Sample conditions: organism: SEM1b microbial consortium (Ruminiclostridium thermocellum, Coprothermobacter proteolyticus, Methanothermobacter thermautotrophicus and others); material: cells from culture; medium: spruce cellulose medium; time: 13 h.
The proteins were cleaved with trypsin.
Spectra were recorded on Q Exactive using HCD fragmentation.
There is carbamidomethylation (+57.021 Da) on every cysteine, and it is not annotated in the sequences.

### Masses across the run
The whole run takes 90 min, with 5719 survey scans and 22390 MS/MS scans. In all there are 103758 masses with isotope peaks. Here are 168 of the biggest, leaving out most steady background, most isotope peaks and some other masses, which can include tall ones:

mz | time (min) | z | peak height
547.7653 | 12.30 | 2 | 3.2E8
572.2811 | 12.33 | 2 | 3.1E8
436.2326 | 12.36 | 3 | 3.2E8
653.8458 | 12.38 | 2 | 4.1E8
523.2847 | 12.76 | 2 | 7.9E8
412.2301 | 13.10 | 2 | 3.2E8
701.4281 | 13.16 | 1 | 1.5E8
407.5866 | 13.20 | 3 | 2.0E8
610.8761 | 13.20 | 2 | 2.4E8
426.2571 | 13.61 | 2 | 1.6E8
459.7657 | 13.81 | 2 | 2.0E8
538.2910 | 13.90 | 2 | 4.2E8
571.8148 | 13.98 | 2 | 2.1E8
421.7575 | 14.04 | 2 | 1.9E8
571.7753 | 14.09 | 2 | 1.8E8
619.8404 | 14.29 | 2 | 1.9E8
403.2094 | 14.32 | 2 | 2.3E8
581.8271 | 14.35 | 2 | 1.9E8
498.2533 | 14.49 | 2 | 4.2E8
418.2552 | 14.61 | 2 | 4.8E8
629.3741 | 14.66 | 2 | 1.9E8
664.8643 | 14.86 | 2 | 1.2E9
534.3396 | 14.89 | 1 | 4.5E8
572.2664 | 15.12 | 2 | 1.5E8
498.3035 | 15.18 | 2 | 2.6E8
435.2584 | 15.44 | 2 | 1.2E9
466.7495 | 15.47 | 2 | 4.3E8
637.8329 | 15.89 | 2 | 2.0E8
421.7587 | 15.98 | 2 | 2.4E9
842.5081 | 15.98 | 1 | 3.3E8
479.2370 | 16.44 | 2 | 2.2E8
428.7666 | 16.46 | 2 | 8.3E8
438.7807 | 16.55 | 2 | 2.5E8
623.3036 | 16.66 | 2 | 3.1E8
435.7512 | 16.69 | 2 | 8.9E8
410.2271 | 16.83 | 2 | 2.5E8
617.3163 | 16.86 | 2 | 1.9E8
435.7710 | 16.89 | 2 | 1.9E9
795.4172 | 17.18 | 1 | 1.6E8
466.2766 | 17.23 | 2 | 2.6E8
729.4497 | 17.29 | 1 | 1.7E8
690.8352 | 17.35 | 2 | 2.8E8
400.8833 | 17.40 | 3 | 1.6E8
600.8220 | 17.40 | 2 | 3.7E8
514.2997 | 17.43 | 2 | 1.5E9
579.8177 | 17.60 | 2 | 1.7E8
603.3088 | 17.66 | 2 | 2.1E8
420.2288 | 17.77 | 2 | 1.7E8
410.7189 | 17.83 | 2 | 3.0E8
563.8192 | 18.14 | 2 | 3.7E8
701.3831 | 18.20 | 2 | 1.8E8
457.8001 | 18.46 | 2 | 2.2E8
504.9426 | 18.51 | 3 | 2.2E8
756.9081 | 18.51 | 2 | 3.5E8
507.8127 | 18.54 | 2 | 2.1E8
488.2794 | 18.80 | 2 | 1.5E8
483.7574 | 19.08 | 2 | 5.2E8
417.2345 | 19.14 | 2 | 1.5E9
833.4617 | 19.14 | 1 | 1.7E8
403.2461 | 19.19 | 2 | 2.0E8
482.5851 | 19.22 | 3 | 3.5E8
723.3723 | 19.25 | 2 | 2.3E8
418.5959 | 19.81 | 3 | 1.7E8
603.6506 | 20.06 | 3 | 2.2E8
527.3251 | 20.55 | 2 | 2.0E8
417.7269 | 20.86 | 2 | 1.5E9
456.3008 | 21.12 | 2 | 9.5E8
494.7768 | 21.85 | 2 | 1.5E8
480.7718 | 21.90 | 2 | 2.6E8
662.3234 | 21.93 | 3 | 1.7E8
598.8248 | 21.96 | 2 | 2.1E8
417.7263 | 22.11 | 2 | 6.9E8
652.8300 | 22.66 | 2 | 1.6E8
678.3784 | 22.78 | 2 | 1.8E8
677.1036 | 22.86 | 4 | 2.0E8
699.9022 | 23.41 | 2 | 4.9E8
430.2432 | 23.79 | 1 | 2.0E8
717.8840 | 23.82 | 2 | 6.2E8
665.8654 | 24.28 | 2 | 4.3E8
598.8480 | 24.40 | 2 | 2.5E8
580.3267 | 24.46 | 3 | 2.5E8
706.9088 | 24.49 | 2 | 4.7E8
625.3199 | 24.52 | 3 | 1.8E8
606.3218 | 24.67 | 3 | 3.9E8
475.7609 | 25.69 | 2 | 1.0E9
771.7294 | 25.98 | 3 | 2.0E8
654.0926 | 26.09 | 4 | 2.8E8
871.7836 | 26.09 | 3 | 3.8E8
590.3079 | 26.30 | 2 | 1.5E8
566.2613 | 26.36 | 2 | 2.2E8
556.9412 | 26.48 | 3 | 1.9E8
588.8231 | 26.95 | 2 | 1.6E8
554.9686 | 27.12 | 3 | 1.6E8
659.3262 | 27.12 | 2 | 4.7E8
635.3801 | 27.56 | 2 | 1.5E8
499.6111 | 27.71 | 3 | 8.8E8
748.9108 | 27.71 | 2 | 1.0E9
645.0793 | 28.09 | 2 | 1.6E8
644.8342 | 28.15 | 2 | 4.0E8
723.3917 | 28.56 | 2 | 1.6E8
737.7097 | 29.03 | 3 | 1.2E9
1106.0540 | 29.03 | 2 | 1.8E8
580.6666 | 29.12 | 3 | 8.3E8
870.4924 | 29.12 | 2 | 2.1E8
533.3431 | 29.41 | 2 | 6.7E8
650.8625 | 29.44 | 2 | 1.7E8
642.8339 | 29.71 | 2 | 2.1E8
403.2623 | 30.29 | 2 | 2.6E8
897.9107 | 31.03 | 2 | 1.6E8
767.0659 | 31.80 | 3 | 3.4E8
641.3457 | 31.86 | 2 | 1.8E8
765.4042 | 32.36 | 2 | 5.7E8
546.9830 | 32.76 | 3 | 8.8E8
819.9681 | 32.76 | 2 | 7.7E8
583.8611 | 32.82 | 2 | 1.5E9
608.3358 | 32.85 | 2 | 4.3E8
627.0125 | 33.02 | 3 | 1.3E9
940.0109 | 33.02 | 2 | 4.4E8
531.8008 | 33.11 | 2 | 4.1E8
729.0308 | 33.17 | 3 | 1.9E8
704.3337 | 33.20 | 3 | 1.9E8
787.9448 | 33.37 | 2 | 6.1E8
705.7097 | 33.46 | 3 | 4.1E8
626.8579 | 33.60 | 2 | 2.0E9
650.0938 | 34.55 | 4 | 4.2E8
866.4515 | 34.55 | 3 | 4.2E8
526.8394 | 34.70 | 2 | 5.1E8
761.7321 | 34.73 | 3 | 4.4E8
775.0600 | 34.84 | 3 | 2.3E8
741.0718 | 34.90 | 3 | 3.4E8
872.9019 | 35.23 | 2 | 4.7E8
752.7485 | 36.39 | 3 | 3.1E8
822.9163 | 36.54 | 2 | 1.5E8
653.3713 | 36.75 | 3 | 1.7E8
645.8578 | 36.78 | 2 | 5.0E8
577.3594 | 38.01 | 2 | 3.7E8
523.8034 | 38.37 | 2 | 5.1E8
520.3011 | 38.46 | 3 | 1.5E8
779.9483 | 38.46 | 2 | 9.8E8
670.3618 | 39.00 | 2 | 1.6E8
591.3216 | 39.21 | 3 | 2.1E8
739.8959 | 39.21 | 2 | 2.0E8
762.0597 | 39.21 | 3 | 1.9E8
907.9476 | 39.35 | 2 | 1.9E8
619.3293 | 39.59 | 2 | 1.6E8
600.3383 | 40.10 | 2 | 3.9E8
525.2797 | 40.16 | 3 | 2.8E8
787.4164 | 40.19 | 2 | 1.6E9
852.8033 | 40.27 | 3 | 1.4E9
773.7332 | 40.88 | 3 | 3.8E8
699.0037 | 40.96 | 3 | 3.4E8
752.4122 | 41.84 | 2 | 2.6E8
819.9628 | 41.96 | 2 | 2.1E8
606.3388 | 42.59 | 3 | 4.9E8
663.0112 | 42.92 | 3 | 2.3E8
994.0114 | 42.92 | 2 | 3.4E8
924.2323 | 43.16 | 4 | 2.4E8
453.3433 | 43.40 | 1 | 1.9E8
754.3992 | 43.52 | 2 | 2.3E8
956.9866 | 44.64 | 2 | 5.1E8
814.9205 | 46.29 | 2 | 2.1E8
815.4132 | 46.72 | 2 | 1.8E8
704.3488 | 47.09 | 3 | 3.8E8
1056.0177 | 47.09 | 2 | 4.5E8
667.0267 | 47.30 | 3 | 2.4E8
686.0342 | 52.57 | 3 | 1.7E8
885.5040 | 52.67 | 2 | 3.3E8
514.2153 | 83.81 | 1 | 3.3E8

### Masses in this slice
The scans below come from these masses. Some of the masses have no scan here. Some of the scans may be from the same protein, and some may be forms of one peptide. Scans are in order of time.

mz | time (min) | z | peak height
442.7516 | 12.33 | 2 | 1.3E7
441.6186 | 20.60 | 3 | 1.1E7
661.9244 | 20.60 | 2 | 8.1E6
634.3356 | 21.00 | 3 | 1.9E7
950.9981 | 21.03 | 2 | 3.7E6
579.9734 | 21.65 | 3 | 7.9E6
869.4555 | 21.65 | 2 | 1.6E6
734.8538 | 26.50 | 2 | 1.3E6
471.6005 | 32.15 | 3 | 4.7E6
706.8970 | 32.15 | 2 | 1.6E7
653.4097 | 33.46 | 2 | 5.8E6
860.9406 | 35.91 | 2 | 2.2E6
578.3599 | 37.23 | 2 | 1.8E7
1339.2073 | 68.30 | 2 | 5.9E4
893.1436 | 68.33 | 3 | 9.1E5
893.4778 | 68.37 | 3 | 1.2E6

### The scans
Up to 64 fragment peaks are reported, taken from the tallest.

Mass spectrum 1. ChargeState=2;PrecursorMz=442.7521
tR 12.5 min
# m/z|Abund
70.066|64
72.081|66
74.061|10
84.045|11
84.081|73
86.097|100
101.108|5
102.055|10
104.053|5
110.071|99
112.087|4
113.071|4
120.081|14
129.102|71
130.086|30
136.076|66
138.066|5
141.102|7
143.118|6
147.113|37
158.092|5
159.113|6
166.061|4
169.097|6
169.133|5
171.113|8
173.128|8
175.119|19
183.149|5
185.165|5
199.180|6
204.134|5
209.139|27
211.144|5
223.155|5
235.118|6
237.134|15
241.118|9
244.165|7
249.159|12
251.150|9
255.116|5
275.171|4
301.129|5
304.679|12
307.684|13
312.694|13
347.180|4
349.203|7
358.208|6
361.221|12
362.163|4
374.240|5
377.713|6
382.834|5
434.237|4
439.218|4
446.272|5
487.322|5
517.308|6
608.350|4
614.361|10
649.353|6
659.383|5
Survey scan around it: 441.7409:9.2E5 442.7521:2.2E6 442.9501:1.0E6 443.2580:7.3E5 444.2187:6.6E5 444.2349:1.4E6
Top hit: YPHLVAGK [95%]
From: L-asparaginase, thermolabile (COPRO5265_0593, B5Y852, Coprothermobacter proteolyticus)
Annotated peaks: 70.066 -> immonium P, 72.081 -> immonium V, 84.081 -> immonium K-NH3, 86.097 -> immonium L/I, 101.108 -> immonium K, 110.071 -> immonium H, 129.102 -> y(1)-H2O, 130.086 -> y(1)-NH3, 136.076 -> immonium Y, 143.118 -> VA-CO internal, 147.113 -> y(1), 171.113 -> VA internal, 204.134 -> y(2), 223.155 -> HL-CO internal, 235.118 -> PH internal, 244.165 -> y(5)²⁺, 251.150 -> HL internal, 275.171 -> y(3), 312.694 -> y(6)²⁺, 361.221 -> y(7)²⁺, 374.240 -> y(4), 434.237 -> precursor-NH3²⁺, 487.322 -> y(5)

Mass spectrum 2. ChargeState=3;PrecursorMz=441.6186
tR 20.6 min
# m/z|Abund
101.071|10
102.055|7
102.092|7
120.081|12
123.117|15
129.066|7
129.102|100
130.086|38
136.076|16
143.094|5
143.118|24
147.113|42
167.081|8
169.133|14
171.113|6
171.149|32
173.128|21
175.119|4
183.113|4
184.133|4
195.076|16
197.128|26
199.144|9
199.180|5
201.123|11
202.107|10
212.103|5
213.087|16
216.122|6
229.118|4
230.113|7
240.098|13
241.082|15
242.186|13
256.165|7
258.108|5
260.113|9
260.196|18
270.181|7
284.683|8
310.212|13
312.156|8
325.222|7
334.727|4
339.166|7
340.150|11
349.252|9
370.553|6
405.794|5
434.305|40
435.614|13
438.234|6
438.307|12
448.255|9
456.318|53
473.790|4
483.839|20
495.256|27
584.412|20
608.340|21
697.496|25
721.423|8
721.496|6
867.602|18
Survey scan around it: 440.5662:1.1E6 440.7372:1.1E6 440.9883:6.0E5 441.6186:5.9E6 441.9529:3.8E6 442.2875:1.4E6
Top hit: QEVVGIIKPVIK [99%]
From: L-asparaginase, thermolabile (COPRO5265_0593, B5Y852, Coprothermobacter proteolyticus)
Annotated peaks: 101.071 -> a(1), 102.055 -> immonium E, 129.102 -> y(1)-H2O, 130.086 -> y(1)-NH3, 143.118 -> GI-CO internal, 147.113 -> y(1), 169.133 -> PV-CO internal, 171.113 -> GI internal, 171.149 -> VV-CO internal, 197.128 -> PV internal, 199.144 -> VV internal, 201.123 -> EV-CO internal, 229.118 -> EV internal, 230.113 -> a(2), 240.098 -> b(2)-H2O, 241.082 -> b(2)-NH3, 242.186 -> y(2)-H2O, 256.165 -> VVG internal, 258.108 -> b(2), 260.196 -> y(2), 270.181 -> VGI internal, 310.212 -> PVI internal, 325.222 -> KPV internal, 339.166 -> b(3)-H2O, 340.150 -> b(3)-NH3, 349.252 -> y(6)²⁺, 405.794 -> y(7)²⁺, 434.305 -> y(8)²⁺, 435.614 -> precursor-H2O³⁺, 438.234 -> b(4)-H2O, 438.307 -> y(4)-H2O, 456.318 -> y(4), 473.790 -> b(9)-H2O²⁺, 483.839 -> y(9)²⁺, 495.256 -> b(5)-H2O, 584.412 -> y(5), 608.340 -> b(6)-H2O, 697.496 -> y(6), 721.423 -> b(7)-H2O, 867.602 -> y(8)

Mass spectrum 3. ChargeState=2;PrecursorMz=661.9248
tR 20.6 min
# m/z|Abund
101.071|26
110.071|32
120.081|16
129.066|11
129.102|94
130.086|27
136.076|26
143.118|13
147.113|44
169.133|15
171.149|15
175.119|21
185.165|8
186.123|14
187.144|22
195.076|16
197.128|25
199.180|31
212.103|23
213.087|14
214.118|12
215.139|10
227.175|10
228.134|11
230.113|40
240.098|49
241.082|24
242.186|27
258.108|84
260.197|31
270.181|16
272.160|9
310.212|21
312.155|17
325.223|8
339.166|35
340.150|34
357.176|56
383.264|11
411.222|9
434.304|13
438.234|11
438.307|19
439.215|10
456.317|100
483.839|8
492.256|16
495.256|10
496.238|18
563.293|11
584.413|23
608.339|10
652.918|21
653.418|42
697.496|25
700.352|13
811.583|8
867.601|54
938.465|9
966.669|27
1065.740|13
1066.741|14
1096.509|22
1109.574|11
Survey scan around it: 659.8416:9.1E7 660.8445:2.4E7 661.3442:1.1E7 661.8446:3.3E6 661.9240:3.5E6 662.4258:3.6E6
The same neutral mass as scan 2, at another charge and at about the same time. Shared peaks include that scan's y(1), y(2), y(4), y(5), y(6), y(8), y(8)²⁺ and y(9)²⁺.
Top hit: QEVVGIIKPVIK [99%]
From: L-asparaginase, thermolabile (COPRO5265_0593, B5Y852, Coprothermobacter proteolyticus)
Annotated peaks: 101.071 -> a(1), 129.102 -> y(1)-H2O, 130.086 -> y(1)-NH3, 147.113 -> y(1), 169.133 -> PV-CO internal, 197.128 -> PV internal, 199.180 -> II-CO internal, 227.175 -> II internal, 230.113 -> a(2), 240.098 -> b(2)-H2O, 241.082 -> b(2)-NH3, 242.186 -> y(2)-H2O, 258.108 -> b(2), 260.197 -> y(2), 270.181 -> VGI internal, 310.212 -> PVI internal, 325.223 -> KPV internal, 339.166 -> b(3)-H2O, 340.150 -> b(3)-NH3, 357.176 -> b(3), 383.264 -> VGII internal, 434.304 -> y(8)²⁺, 438.234 -> b(4)-H2O, 438.307 -> y(4)-H2O, 439.215 -> b(4)-NH3, 456.317 -> y(4), 483.839 -> y(9)²⁺, 495.256 -> b(5)-H2O, 496.238 -> b(5)-NH3, 584.413 -> y(5), 608.339 -> b(6)-H2O, 652.918 -> precursor-H2O²⁺, 697.496 -> y(6), 867.601 -> y(8), 966.669 -> y(9), 1065.740 -> y(10), 1066.741 -> y(10) M+1

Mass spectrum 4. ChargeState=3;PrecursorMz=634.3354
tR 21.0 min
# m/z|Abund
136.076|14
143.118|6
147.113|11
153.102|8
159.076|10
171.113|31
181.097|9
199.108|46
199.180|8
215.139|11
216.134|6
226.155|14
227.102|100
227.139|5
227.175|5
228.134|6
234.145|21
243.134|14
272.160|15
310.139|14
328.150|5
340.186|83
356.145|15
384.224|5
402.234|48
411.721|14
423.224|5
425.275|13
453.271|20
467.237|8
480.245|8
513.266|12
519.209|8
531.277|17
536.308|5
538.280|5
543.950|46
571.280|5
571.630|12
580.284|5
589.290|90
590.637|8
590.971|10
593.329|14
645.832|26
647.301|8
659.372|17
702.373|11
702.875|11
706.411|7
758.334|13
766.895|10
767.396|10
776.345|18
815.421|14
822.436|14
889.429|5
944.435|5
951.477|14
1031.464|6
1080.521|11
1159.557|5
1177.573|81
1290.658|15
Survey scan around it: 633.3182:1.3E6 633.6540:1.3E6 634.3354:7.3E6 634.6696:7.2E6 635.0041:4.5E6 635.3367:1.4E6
Top hit: LGTPEILPEEYKEPASK [99%]
From: L-asparaginase, thermolabile (COPRO5265_0593, B5Y852, Coprothermobacter proteolyticus)
Annotated peaks: 136.076 -> immonium Y, 143.118 -> a(2), 147.113 -> y(1), 153.102 -> b(2)-H2O, 159.076 -> GT internal, 171.113 -> b(2), 181.097 -> TP-H2O internal, 199.108 -> TP internal, 199.180 -> IL-CO internal, 215.139 -> EI-CO internal, 216.134 -> y(2)-H2O, 227.102 -> PE internal, 227.175 -> IL internal, 234.145 -> y(2), 243.134 -> EI internal, 272.160 -> b(3), 310.139 -> TPE-H2O internal, 328.150 -> TPE internal, 340.186 -> PEI internal, 356.145 -> PEE internal, 384.224 -> y(4)-H2O, 402.234 -> y(4), 411.721 -> y(7)²⁺, 453.271 -> PEIL internal, 467.237 -> y(8)-H2O²⁺, 480.245 -> b(5)-H2O, 513.266 -> y(5)-H2O, 519.209 -> PEEY internal, 531.277 -> y(5), 543.950 -> y(14)³⁺, 580.284 -> y(10)-H2O²⁺, 589.290 -> y(10)²⁺, 593.329 -> b(6)-H2O, 645.832 -> y(11)²⁺, 647.301 -> PEEYK internal, 659.372 -> y(6), 702.373 -> y(12)²⁺, 702.875 -> y(12)²⁺ M+1, 706.411 -> b(7)-H2O, 766.895 -> y(13)²⁺, 767.396 -> y(13)²⁺ M+1, 776.345 -> PEEYKE internal, 815.421 -> y(14)²⁺, 822.436 -> y(7), 951.477 -> y(8), 1080.521 -> y(9), 1159.557 -> y(10)-H2O, 1177.573 -> y(10), 1290.658 -> y(11)

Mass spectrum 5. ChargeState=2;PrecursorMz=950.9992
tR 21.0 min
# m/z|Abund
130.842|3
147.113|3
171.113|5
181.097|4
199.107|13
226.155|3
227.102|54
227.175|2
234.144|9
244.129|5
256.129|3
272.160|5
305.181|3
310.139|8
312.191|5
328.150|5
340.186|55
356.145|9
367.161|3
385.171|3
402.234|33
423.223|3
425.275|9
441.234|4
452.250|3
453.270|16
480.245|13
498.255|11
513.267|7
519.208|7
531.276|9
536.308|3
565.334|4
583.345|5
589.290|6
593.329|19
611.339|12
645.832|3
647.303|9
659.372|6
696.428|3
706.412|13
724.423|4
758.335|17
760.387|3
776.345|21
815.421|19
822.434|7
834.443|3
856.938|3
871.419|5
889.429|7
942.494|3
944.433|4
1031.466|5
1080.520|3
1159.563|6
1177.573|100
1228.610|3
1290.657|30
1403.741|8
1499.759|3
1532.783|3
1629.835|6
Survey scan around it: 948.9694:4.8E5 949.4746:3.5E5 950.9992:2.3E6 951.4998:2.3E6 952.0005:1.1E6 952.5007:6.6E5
The same neutral mass as scan 4, at another charge and at about the same time. The peaks in common include scan 4's y(6), y(7), y(9), y(10), y(10)²⁺, y(11), y(11)²⁺ and y(14)²⁺.
Top hit: LGTPEILPEEYKEPASK [99%]
From: L-asparaginase, thermolabile (COPRO5265_0593, B5Y852, Coprothermobacter proteolyticus)
Annotated peaks: 147.113 -> y(1), 171.113 -> b(2), 181.097 -> TP-H2O internal, 199.107 -> TP internal, 227.102 -> PE internal, 227.175 -> IL internal, 234.144 -> y(2), 256.129 -> GTP internal, 272.160 -> b(3), 305.181 -> y(3), 310.139 -> TPE-H2O internal, 328.150 -> TPE internal, 340.186 -> PEI internal, 356.145 -> PEE internal, 385.171 -> GTPE internal, 402.234 -> y(4), 441.234 -> TPEI internal, 453.270 -> PEIL internal, 480.245 -> b(5)-H2O, 498.255 -> b(5), 513.267 -> y(5)-H2O, 519.208 -> PEEY internal, 531.276 -> y(5), 583.345 -> a(6), 589.290 -> y(10)²⁺, 593.329 -> b(6)-H2O, 611.339 -> b(6), 645.832 -> y(11)²⁺, 647.303 -> PEEYK internal, 659.372 -> y(6), 696.428 -> a(7), 706.412 -> b(7)-H2O, 724.423 -> b(7), 776.345 -> PEEYKE internal, 815.421 -> y(14)²⁺, 822.434 -> y(7), 856.938 -> y(15)-H2O²⁺, 1080.520 -> y(9), 1159.563 -> y(10)-H2O, 1177.573 -> y(10), 1290.657 -> y(11), 1403.741 -> y(12), 1499.759 -> b(13), 1532.783 -> y(13), 1629.835 -> y(14)

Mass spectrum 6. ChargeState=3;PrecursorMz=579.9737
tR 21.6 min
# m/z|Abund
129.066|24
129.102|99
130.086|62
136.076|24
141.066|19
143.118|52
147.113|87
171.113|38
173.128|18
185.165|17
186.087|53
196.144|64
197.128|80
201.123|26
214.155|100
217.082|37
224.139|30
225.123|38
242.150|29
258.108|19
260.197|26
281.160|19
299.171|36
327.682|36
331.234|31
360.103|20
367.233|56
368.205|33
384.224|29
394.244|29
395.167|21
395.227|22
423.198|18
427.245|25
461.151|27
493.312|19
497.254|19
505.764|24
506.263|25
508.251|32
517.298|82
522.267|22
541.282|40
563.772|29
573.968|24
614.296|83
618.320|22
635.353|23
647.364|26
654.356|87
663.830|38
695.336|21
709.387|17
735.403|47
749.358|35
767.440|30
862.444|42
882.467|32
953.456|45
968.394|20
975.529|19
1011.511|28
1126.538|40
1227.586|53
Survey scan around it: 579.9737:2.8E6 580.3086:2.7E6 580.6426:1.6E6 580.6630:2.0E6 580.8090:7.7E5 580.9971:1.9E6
Top hit: QLGLVTDEDIHGEALK [99%]
From: L-asparaginase, thermolabile (COPRO5265_0593, B5Y852, Coprothermobacter proteolyticus)
Annotated peaks: 129.102 -> y(1)-H2O, 130.086 -> y(1)-NH3, 143.118 -> LG-CO internal, 147.113 -> y(1), 171.113 -> LG internal, 173.128 -> VT-CO internal, 201.123 -> VT internal, 214.155 -> a(2), 217.082 -> TD internal, 224.139 -> b(2)-H2O, 225.123 -> b(2)-NH3, 242.150 -> b(2), 258.108 -> GEA internal, 260.197 -> y(2), 281.160 -> b(3)-H2O, 299.171 -> b(3), 327.682 -> y(6)²⁺, 331.234 -> y(3), 360.103 -> DED internal, 384.224 -> y(7)²⁺, 394.244 -> b(4)-H2O, 395.167 -> HGEA internal, 395.227 -> b(4)-NH3, 423.198 -> DIHG internal, 461.151 -> TDED internal, 493.312 -> b(5)-H2O, 497.254 -> y(9)-H2O²⁺, 506.263 -> y(9)²⁺, 517.298 -> y(5), 563.772 -> y(10)²⁺, 573.968 -> precursor-H2O³⁺, 614.296 -> y(11)²⁺, 654.356 -> y(6), 663.830 -> y(12)²⁺, 695.336 -> b(13)-H2O²⁺, 709.387 -> b(7)-H2O, 767.440 -> y(7), 882.467 -> y(8), 953.456 -> b(9)-H2O, 1011.511 -> y(9), 1126.538 -> y(10), 1227.586 -> y(11)

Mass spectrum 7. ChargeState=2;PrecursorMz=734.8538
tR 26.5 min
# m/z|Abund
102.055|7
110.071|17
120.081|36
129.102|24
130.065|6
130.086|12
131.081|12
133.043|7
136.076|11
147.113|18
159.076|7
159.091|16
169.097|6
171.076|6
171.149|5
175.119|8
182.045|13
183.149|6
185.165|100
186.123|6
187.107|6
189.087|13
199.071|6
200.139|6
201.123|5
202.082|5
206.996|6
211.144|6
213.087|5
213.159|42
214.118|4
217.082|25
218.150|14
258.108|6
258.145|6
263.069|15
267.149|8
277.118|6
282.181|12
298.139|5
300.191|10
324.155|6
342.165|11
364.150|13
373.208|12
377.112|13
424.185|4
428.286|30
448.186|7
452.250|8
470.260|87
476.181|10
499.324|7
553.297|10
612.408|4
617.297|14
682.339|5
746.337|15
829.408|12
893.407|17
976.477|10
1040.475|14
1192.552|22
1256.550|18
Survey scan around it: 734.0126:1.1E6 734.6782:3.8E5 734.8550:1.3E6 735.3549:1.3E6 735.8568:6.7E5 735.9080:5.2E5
Top hit: IVSEFFEM[+15.9949]PPEK [99%]
From: L-asparaginase, thermolabile (COPRO5265_0593, B5Y852, Coprothermobacter proteolyticus)
Annotated peaks: 102.055 -> immonium E, 120.081 -> immonium F, 129.102 -> y(1)-H2O, 130.086 -> y(1)-NH3, 147.113 -> y(1), 169.097 -> VS-H2O internal, 185.165 -> a(2), 187.107 -> VS internal, 189.087 -> SE-CO internal, 199.071 -> SE-H2O internal, 213.159 -> b(2), 217.082 -> SE internal, 258.145 -> y(2)-H2O, 277.118 -> EF internal, 282.181 -> b(3)-H2O, 300.191 -> b(3), 324.155 -> PPE internal, 364.150 -> SEF internal, 373.208 -> y(3), 424.185 -> EFF internal, 452.250 -> y(4)-H2O, 470.260 -> y(4), 553.297 -> y(5)-CH4SO, 617.297 -> y(5), 682.339 -> y(6)-CH4SO, 746.337 -> y(6), 829.408 -> y(7)-CH4SO, 893.407 -> y(7), 976.477 -> y(8)-CH4SO, 1040.475 -> y(8), 1192.552 -> y(10)-CH4SO, 1256.550 -> y(10)

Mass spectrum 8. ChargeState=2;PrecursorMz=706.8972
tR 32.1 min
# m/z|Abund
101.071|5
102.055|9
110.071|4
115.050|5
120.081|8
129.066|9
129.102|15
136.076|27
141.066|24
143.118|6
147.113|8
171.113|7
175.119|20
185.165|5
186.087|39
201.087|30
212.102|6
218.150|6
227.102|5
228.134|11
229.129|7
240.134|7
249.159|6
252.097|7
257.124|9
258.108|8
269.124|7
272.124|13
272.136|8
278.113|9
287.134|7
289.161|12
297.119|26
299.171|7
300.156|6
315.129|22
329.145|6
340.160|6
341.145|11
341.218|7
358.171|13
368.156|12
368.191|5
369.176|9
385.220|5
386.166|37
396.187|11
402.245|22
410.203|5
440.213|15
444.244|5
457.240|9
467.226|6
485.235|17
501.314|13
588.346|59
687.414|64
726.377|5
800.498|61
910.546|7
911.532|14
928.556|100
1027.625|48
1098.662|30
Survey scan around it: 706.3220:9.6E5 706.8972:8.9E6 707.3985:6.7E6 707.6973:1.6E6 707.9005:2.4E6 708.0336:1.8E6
Top hit: GGAEAVQLVSVLNR [99%]
From: L-asparaginase, thermolabile (COPRO5265_0593, B5Y852, Coprothermobacter proteolyticus)
Annotated peaks: 101.071 -> immonium Q, 102.055 -> immonium E, 115.050 -> b(2), 129.066 -> GA internal, 143.118 -> AV-CO internal, 171.113 -> AV internal, 175.119 -> y(1), 186.087 -> b(3), 201.087 -> AE internal, 228.134 -> VQ internal, 258.108 -> GAE internal, 272.124 -> AEA internal, 272.136 -> y(2)-NH3, 287.134 -> a(4), 289.161 -> y(2), 297.119 -> b(4)-H2O, 299.171 -> AVQ internal, 300.156 -> EAV internal, 315.129 -> b(4), 329.145 -> GAEA internal, 341.218 -> VQL internal, 358.171 -> a(5), 368.156 -> b(5)-H2O, 385.220 -> y(3)-NH3, 386.166 -> b(5), 402.245 -> y(3), 457.240 -> a(6), 467.226 -> b(6)-H2O, 485.235 -> b(6), 501.314 -> y(4), 588.346 -> y(5), 687.414 -> y(6), 726.377 -> b(8), 800.498 -> y(7), 910.546 -> y(8)-H2O, 911.532 -> y(8)-NH3, 928.556 -> y(8), 1027.625 -> y(9), 1098.662 -> y(10)

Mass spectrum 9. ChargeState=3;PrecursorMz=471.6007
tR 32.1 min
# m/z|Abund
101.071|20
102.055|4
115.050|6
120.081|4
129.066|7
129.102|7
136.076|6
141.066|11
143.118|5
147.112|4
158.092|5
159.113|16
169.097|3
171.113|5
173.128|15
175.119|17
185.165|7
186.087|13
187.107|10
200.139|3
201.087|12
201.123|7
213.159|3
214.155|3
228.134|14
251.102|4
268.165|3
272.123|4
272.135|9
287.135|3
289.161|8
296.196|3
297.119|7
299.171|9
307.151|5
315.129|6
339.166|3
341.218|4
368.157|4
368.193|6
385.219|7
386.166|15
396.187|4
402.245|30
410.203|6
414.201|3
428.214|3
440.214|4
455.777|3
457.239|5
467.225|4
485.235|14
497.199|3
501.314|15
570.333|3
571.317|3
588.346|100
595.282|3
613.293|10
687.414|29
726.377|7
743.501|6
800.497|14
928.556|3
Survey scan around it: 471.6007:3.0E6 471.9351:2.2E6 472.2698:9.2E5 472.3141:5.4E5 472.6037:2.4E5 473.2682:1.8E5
Same neutral mass as scan 8, at another charge and at about the same time. Shared peaks include scan 8's y(1), y(2), y(3), y(4), y(5), y(6), y(7) and y(8).
Top hit: GGAEAVQLVSVLNR [99%]
From: L-asparaginase, thermolabile (COPRO5265_0593, B5Y852, Coprothermobacter proteolyticus)
Annotated peaks: 101.071 -> immonium Q, 102.055 -> immonium E, 115.050 -> b(2), 129.066 -> GA internal, 143.118 -> AV-CO internal, 158.092 -> a(3), 159.113 -> VS-CO internal, 169.097 -> VS-H2O internal, 171.113 -> AV internal, 175.119 -> y(1), 185.165 -> LV-CO internal, 186.087 -> b(3), 187.107 -> VS internal, 200.139 -> VQ-CO internal, 201.087 -> AE internal, 213.159 -> LV internal, 228.134 -> VQ internal, 272.123 -> AEA internal, 272.135 -> y(2)-NH3, 287.135 -> a(4), 289.161 -> y(2), 297.119 -> b(4)-H2O, 299.171 -> AVQ internal, 315.129 -> b(4), 341.218 -> VQL internal, 368.157 -> b(5)-H2O, 385.219 -> y(3)-NH3, 386.166 -> b(5), 402.245 -> y(3), 428.214 -> EAVQ internal, 455.777 -> y(8)-H2O²⁺, 457.239 -> a(6), 467.225 -> b(6)-H2O, 485.235 -> b(6), 501.314 -> y(4), 570.333 -> y(5)-H2O, 571.317 -> y(5)-NH3, 588.346 -> y(5), 595.282 -> b(7)-H2O, 613.293 -> b(7), 687.414 -> y(6), 726.377 -> b(8), 800.497 -> y(7), 928.556 -> y(8)

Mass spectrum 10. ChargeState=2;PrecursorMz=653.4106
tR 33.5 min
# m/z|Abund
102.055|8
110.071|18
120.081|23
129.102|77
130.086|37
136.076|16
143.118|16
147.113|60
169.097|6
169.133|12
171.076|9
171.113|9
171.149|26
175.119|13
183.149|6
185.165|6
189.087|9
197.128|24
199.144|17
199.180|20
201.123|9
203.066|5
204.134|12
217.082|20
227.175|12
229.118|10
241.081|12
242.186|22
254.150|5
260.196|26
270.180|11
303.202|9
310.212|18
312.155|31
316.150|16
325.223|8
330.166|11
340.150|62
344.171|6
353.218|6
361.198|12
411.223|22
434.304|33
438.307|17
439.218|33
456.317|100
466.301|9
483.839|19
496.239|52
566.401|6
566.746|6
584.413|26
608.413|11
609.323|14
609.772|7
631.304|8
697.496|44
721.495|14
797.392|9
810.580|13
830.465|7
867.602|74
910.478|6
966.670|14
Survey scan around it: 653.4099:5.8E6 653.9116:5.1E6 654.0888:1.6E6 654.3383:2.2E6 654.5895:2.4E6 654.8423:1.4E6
Relative to scan 2, this peptide measures about 17.03 Da lighter. Recurring here: that scan's y(1), y(2), y(4), y(5), y(6), y(8), y(8)²⁺ and y(9)²⁺. Moved by the same mass: that scan's b(2) to 241.081.
Top hit: [-17.0265]-QEVVGIIKPVIK [99%]
From: L-asparaginase, thermolabile (COPRO5265_0593, B5Y852, Coprothermobacter proteolyticus)
Annotated peaks: 102.055 -> immonium E, 129.102 -> y(1)-H2O, 130.086 -> y(1)-NH3, 143.118 -> GI-CO internal, 147.113 -> y(1), 169.133 -> PV-CO internal, 171.113 -> GI internal, 171.149 -> VV-CO internal, 197.128 -> PV internal, 199.144 -> VV internal, 199.180 -> II-CO internal, 201.123 -> EV-CO internal, 227.175 -> II internal, 229.118 -> EV internal, 241.081 -> b(2), 242.186 -> y(2)-H2O, 260.196 -> y(2), 270.180 -> VGI internal, 310.212 -> PVI internal, 312.155 -> a(3), 325.223 -> KPV internal, 340.150 -> b(3), 411.223 -> a(4), 434.304 -> y(8)²⁺, 438.307 -> y(4)-H2O, 439.218 -> b(4), 456.317 -> y(4), 483.839 -> y(9)²⁺, 496.239 -> b(5), 584.413 -> y(5), 609.323 -> b(6), 697.496 -> y(6), 810.580 -> y(7), 867.602 -> y(8), 966.670 -> y(9)

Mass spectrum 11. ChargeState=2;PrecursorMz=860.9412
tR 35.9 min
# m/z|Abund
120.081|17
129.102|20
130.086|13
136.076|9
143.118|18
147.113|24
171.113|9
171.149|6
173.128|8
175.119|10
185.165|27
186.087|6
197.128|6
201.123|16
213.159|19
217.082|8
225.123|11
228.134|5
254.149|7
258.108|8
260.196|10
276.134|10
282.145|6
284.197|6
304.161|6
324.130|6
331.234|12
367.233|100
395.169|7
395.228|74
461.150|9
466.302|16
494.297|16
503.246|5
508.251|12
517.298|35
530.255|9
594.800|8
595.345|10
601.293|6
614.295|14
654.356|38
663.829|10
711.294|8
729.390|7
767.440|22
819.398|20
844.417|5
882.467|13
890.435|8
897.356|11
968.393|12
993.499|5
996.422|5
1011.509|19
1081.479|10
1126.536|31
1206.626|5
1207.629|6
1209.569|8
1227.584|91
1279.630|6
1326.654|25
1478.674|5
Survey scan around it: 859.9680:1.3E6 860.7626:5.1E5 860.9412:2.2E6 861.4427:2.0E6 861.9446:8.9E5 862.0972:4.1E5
Compared with scan 6, this peptide measures about 17.03 Da lighter. The peaks in common include that scan's y(6), y(7), y(8), y(9), y(10), y(11), y(11)²⁺ and y(12)²⁺. Moved by the same mass: scan 6's b(2) to 225.123, b(3) to 282.145.
Top hit: [-17.0265]-QLGLVTDEDIHGEALK [99%]
From: L-asparaginase, thermolabile (COPRO5265_0593, B5Y852, Coprothermobacter proteolyticus)
Annotated peaks: 129.102 -> y(1)-H2O, 130.086 -> y(1)-NH3, 143.118 -> LG-CO internal, 147.113 -> y(1), 171.113 -> LG internal, 173.128 -> VT-CO internal, 185.165 -> LV-CO internal, 197.128 -> a(2), 201.123 -> VT internal, 213.159 -> LV internal, 217.082 -> TD internal, 225.123 -> b(2), 254.149 -> a(3), 258.108 -> GEA internal, 260.196 -> y(2), 282.145 -> b(3), 284.197 -> LGL internal, 324.130 -> HGE internal, 331.234 -> y(3), 367.233 -> a(4), 395.169 -> HGEA internal, 395.228 -> b(4), 461.150 -> TDED internal, 466.302 -> a(5), 494.297 -> b(5), 517.298 -> y(5), 595.345 -> b(6), 614.295 -> y(11)²⁺, 654.356 -> y(6), 663.829 -> y(12)²⁺, 767.440 -> y(7), 882.467 -> y(8), 993.499 -> y(9)-H2O, 1011.509 -> y(9), 1126.536 -> y(10), 1209.569 -> y(11)-H2O, 1227.584 -> y(11), 1326.654 -> y(12)

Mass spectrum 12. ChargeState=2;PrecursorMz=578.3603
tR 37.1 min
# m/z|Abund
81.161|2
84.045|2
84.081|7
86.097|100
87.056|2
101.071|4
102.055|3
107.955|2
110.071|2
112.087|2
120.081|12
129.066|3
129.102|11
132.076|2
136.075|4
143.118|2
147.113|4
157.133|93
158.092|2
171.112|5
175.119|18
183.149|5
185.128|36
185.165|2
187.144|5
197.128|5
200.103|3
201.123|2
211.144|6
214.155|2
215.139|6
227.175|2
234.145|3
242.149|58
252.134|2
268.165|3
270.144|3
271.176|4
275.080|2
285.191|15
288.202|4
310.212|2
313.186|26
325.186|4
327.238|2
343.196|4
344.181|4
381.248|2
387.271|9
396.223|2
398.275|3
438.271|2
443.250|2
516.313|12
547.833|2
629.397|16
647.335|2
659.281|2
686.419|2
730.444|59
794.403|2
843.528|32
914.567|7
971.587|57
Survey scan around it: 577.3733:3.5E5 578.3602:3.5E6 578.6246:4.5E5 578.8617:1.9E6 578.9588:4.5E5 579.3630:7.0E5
Top hit: ALGAITLEVLR [99%]
From: L-asparaginase, thermolabile (COPRO5265_0593, B5Y852, Coprothermobacter proteolyticus)
Annotated peaks: 84.045 -> immonium E-H2O, 86.097 -> immonium L/I, 101.071 -> GA-CO internal, 102.055 -> immonium E, 112.087 -> immonium R-NH3, 129.066 -> GA internal, 143.118 -> LG-CO internal, 157.133 -> a(2), 158.092 -> y(1)-NH3, 171.112 -> LG internal, 175.119 -> y(1), 185.128 -> b(2), 187.144 -> IT-CO internal, 197.128 -> IT-H2O internal, 214.155 -> a(3), 215.139 -> IT internal, 242.149 -> b(3), 271.176 -> y(2)-NH3, 285.191 -> a(4), 288.202 -> y(2), 313.186 -> b(4), 343.196 -> GAIT internal, 344.181 -> TLE internal, 387.271 -> y(3), 443.250 -> TLEV internal, 516.313 -> y(4), 629.397 -> y(5), 730.444 -> y(6), 843.528 -> y(7), 914.567 -> y(8), 971.587 -> y(9)

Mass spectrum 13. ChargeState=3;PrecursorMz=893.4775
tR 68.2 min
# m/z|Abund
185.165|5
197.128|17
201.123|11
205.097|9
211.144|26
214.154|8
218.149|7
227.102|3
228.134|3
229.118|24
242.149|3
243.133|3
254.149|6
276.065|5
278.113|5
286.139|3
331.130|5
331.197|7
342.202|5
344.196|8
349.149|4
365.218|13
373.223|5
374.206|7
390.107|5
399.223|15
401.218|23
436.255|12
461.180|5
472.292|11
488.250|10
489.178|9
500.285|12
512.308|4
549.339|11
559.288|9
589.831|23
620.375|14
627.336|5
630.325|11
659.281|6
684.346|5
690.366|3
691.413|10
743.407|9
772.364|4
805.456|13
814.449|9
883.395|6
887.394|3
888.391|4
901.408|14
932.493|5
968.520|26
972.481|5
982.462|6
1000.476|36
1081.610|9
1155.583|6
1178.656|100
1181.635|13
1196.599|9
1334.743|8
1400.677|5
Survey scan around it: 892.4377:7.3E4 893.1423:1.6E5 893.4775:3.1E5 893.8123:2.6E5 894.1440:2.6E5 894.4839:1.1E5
Top hit: VEIGIDGCGVPVFGVPLYNAALAFAK as its M+1 isotope [99%]
From: L-asparaginase, thermolabile (COPRO5265_0593, B5Y852, Coprothermobacter proteolyticus)
Annotated peaks: 197.128 -> VP internal, 201.123 -> a(2), 205.097 -> FG internal, 211.144 -> PL internal, 218.149 -> y(2), 229.118 -> b(2), 243.133 -> EI internal, 254.149 -> GVP internal, 278.113 -> YN internal, 286.139 -> GID internal, 342.202 -> b(3), 344.196 -> PVF internal, 349.149 -> YNA internal, 365.218 -> y(3), 374.206 -> PLY internal, 390.107 -> DGCG internal, 399.223 -> b(4), 401.218 -> PVFG internal, 436.255 -> y(4), 488.250 -> PLYN internal, 500.285 -> PVFGV internal, 512.308 -> b(5), 549.339 -> y(5), 559.288 -> PLYNA internal, 589.831 -> y(11)²⁺, 620.375 -> y(6), 627.336 -> b(6), 630.325 -> PLYNAA internal, 691.413 -> y(7), 805.456 -> y(8), 883.395 -> b(9)-H2O, 901.408 -> b(9), 968.520 -> y(9), 972.481 -> a(10), 982.462 -> b(10)-H2O, 1000.476 -> b(10), 1081.610 -> y(10), 1178.656 -> y(11), 1196.599 -> b(12), 1334.743 -> y(13), 1400.677 -> b(14)

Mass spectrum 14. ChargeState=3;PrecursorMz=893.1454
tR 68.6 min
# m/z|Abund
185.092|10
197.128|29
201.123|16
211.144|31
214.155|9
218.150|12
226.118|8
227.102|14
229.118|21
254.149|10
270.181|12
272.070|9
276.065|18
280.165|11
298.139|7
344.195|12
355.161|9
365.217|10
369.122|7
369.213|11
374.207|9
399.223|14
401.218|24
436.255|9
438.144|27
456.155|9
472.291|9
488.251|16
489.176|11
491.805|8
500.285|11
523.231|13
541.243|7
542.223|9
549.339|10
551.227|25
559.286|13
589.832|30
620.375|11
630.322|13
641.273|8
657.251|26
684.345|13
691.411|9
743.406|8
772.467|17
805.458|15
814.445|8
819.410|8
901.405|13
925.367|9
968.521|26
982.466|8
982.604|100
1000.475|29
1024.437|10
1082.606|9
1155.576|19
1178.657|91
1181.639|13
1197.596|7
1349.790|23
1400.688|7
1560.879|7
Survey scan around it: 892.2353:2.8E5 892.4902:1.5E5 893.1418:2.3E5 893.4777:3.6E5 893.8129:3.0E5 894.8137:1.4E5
Top hit: VEIGIDGCGVPVFGVPLYNAALAFAK [90%]
From: L-asparaginase, thermolabile (COPRO5265_0593, B5Y852, Coprothermobacter proteolyticus)
Annotated peaks: 201.123 -> a(2), 218.150 -> y(2), 229.118 -> b(2), 254.149 -> GVP internal, 344.195 -> PVF internal, 365.217 -> y(3), 374.207 -> PLY internal, 399.223 -> b(4), 401.218 -> PVFG internal, 436.255 -> y(4), 488.251 -> PLYN internal, 500.285 -> PVFGV internal, 549.339 -> y(5), 559.286 -> PLYNA internal, 589.832 -> y(11)²⁺, 620.375 -> y(6), 630.322 -> PLYNAA internal, 691.411 -> y(7), 805.458 -> y(8), 901.405 -> b(9), 968.521 -> y(9), 982.466 -> b(10)-H2O, 1000.475 -> b(10), 1178.657 -> y(11), 1400.688 -> b(14)

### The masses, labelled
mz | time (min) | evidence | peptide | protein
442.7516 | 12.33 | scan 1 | YPHLVAGK | L-asparaginase, thermolabile (B5Y852)
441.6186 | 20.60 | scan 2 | QEVVGIIKPVIK | L-asparaginase, thermolabile (B5Y852)
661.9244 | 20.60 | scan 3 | QEVVGIIKPVIK | L-asparaginase, thermolabile (B5Y852)
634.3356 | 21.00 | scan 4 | LGTPEILPEEYKEPASK | L-asparaginase, thermolabile (B5Y852)
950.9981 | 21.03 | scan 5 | LGTPEILPEEYKEPASK | L-asparaginase, thermolabile (B5Y852)
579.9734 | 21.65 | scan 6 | QLGLVTDEDIHGEALK | L-asparaginase, thermolabile (B5Y852)
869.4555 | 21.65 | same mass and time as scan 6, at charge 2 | QLGLVTDEDIHGEALK | L-asparaginase, thermolabile (B5Y852)
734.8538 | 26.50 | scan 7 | IVSEFFEM[+15.9949]PPEK | L-asparaginase, thermolabile (B5Y852)
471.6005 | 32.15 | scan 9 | GGAEAVQLVSVLNR | L-asparaginase, thermolabile (B5Y852)
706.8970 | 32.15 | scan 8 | GGAEAVQLVSVLNR | L-asparaginase, thermolabile (B5Y852)
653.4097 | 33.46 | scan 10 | [-17.0265]-QEVVGIIKPVIK | L-asparaginase, thermolabile (B5Y852)
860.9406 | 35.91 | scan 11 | [-17.0265]-QLGLVTDEDIHGEALK | L-asparaginase, thermolabile (B5Y852)
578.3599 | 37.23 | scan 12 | ALGAITLEVLR | L-asparaginase, thermolabile (B5Y852)
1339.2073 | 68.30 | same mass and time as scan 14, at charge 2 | VEIGIDGCGVPVFGVPLYNAALAFAK | L-asparaginase, thermolabile (B5Y852)
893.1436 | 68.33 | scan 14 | VEIGIDGCGVPVFGVPLYNAALAFAK | L-asparaginase, thermolabile (B5Y852)
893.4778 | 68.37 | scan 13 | VEIGIDGCGVPVFGVPLYNAALAFAK as its M+1 isotope | L-asparaginase, thermolabile (B5Y852)

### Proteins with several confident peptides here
- Scans 1, 2, 3, 4, 5, 6, 7, 8, 9, 10, 11, 12, 13 and 14: 8 peptides of L-asparaginase, thermolabile (COPRO5265_0593, B5Y852, Coprothermobacter proteolyticus). These scans cover residues 174-228, 236-243, 262-275, 290-316 and 328-339 of its 350 residues.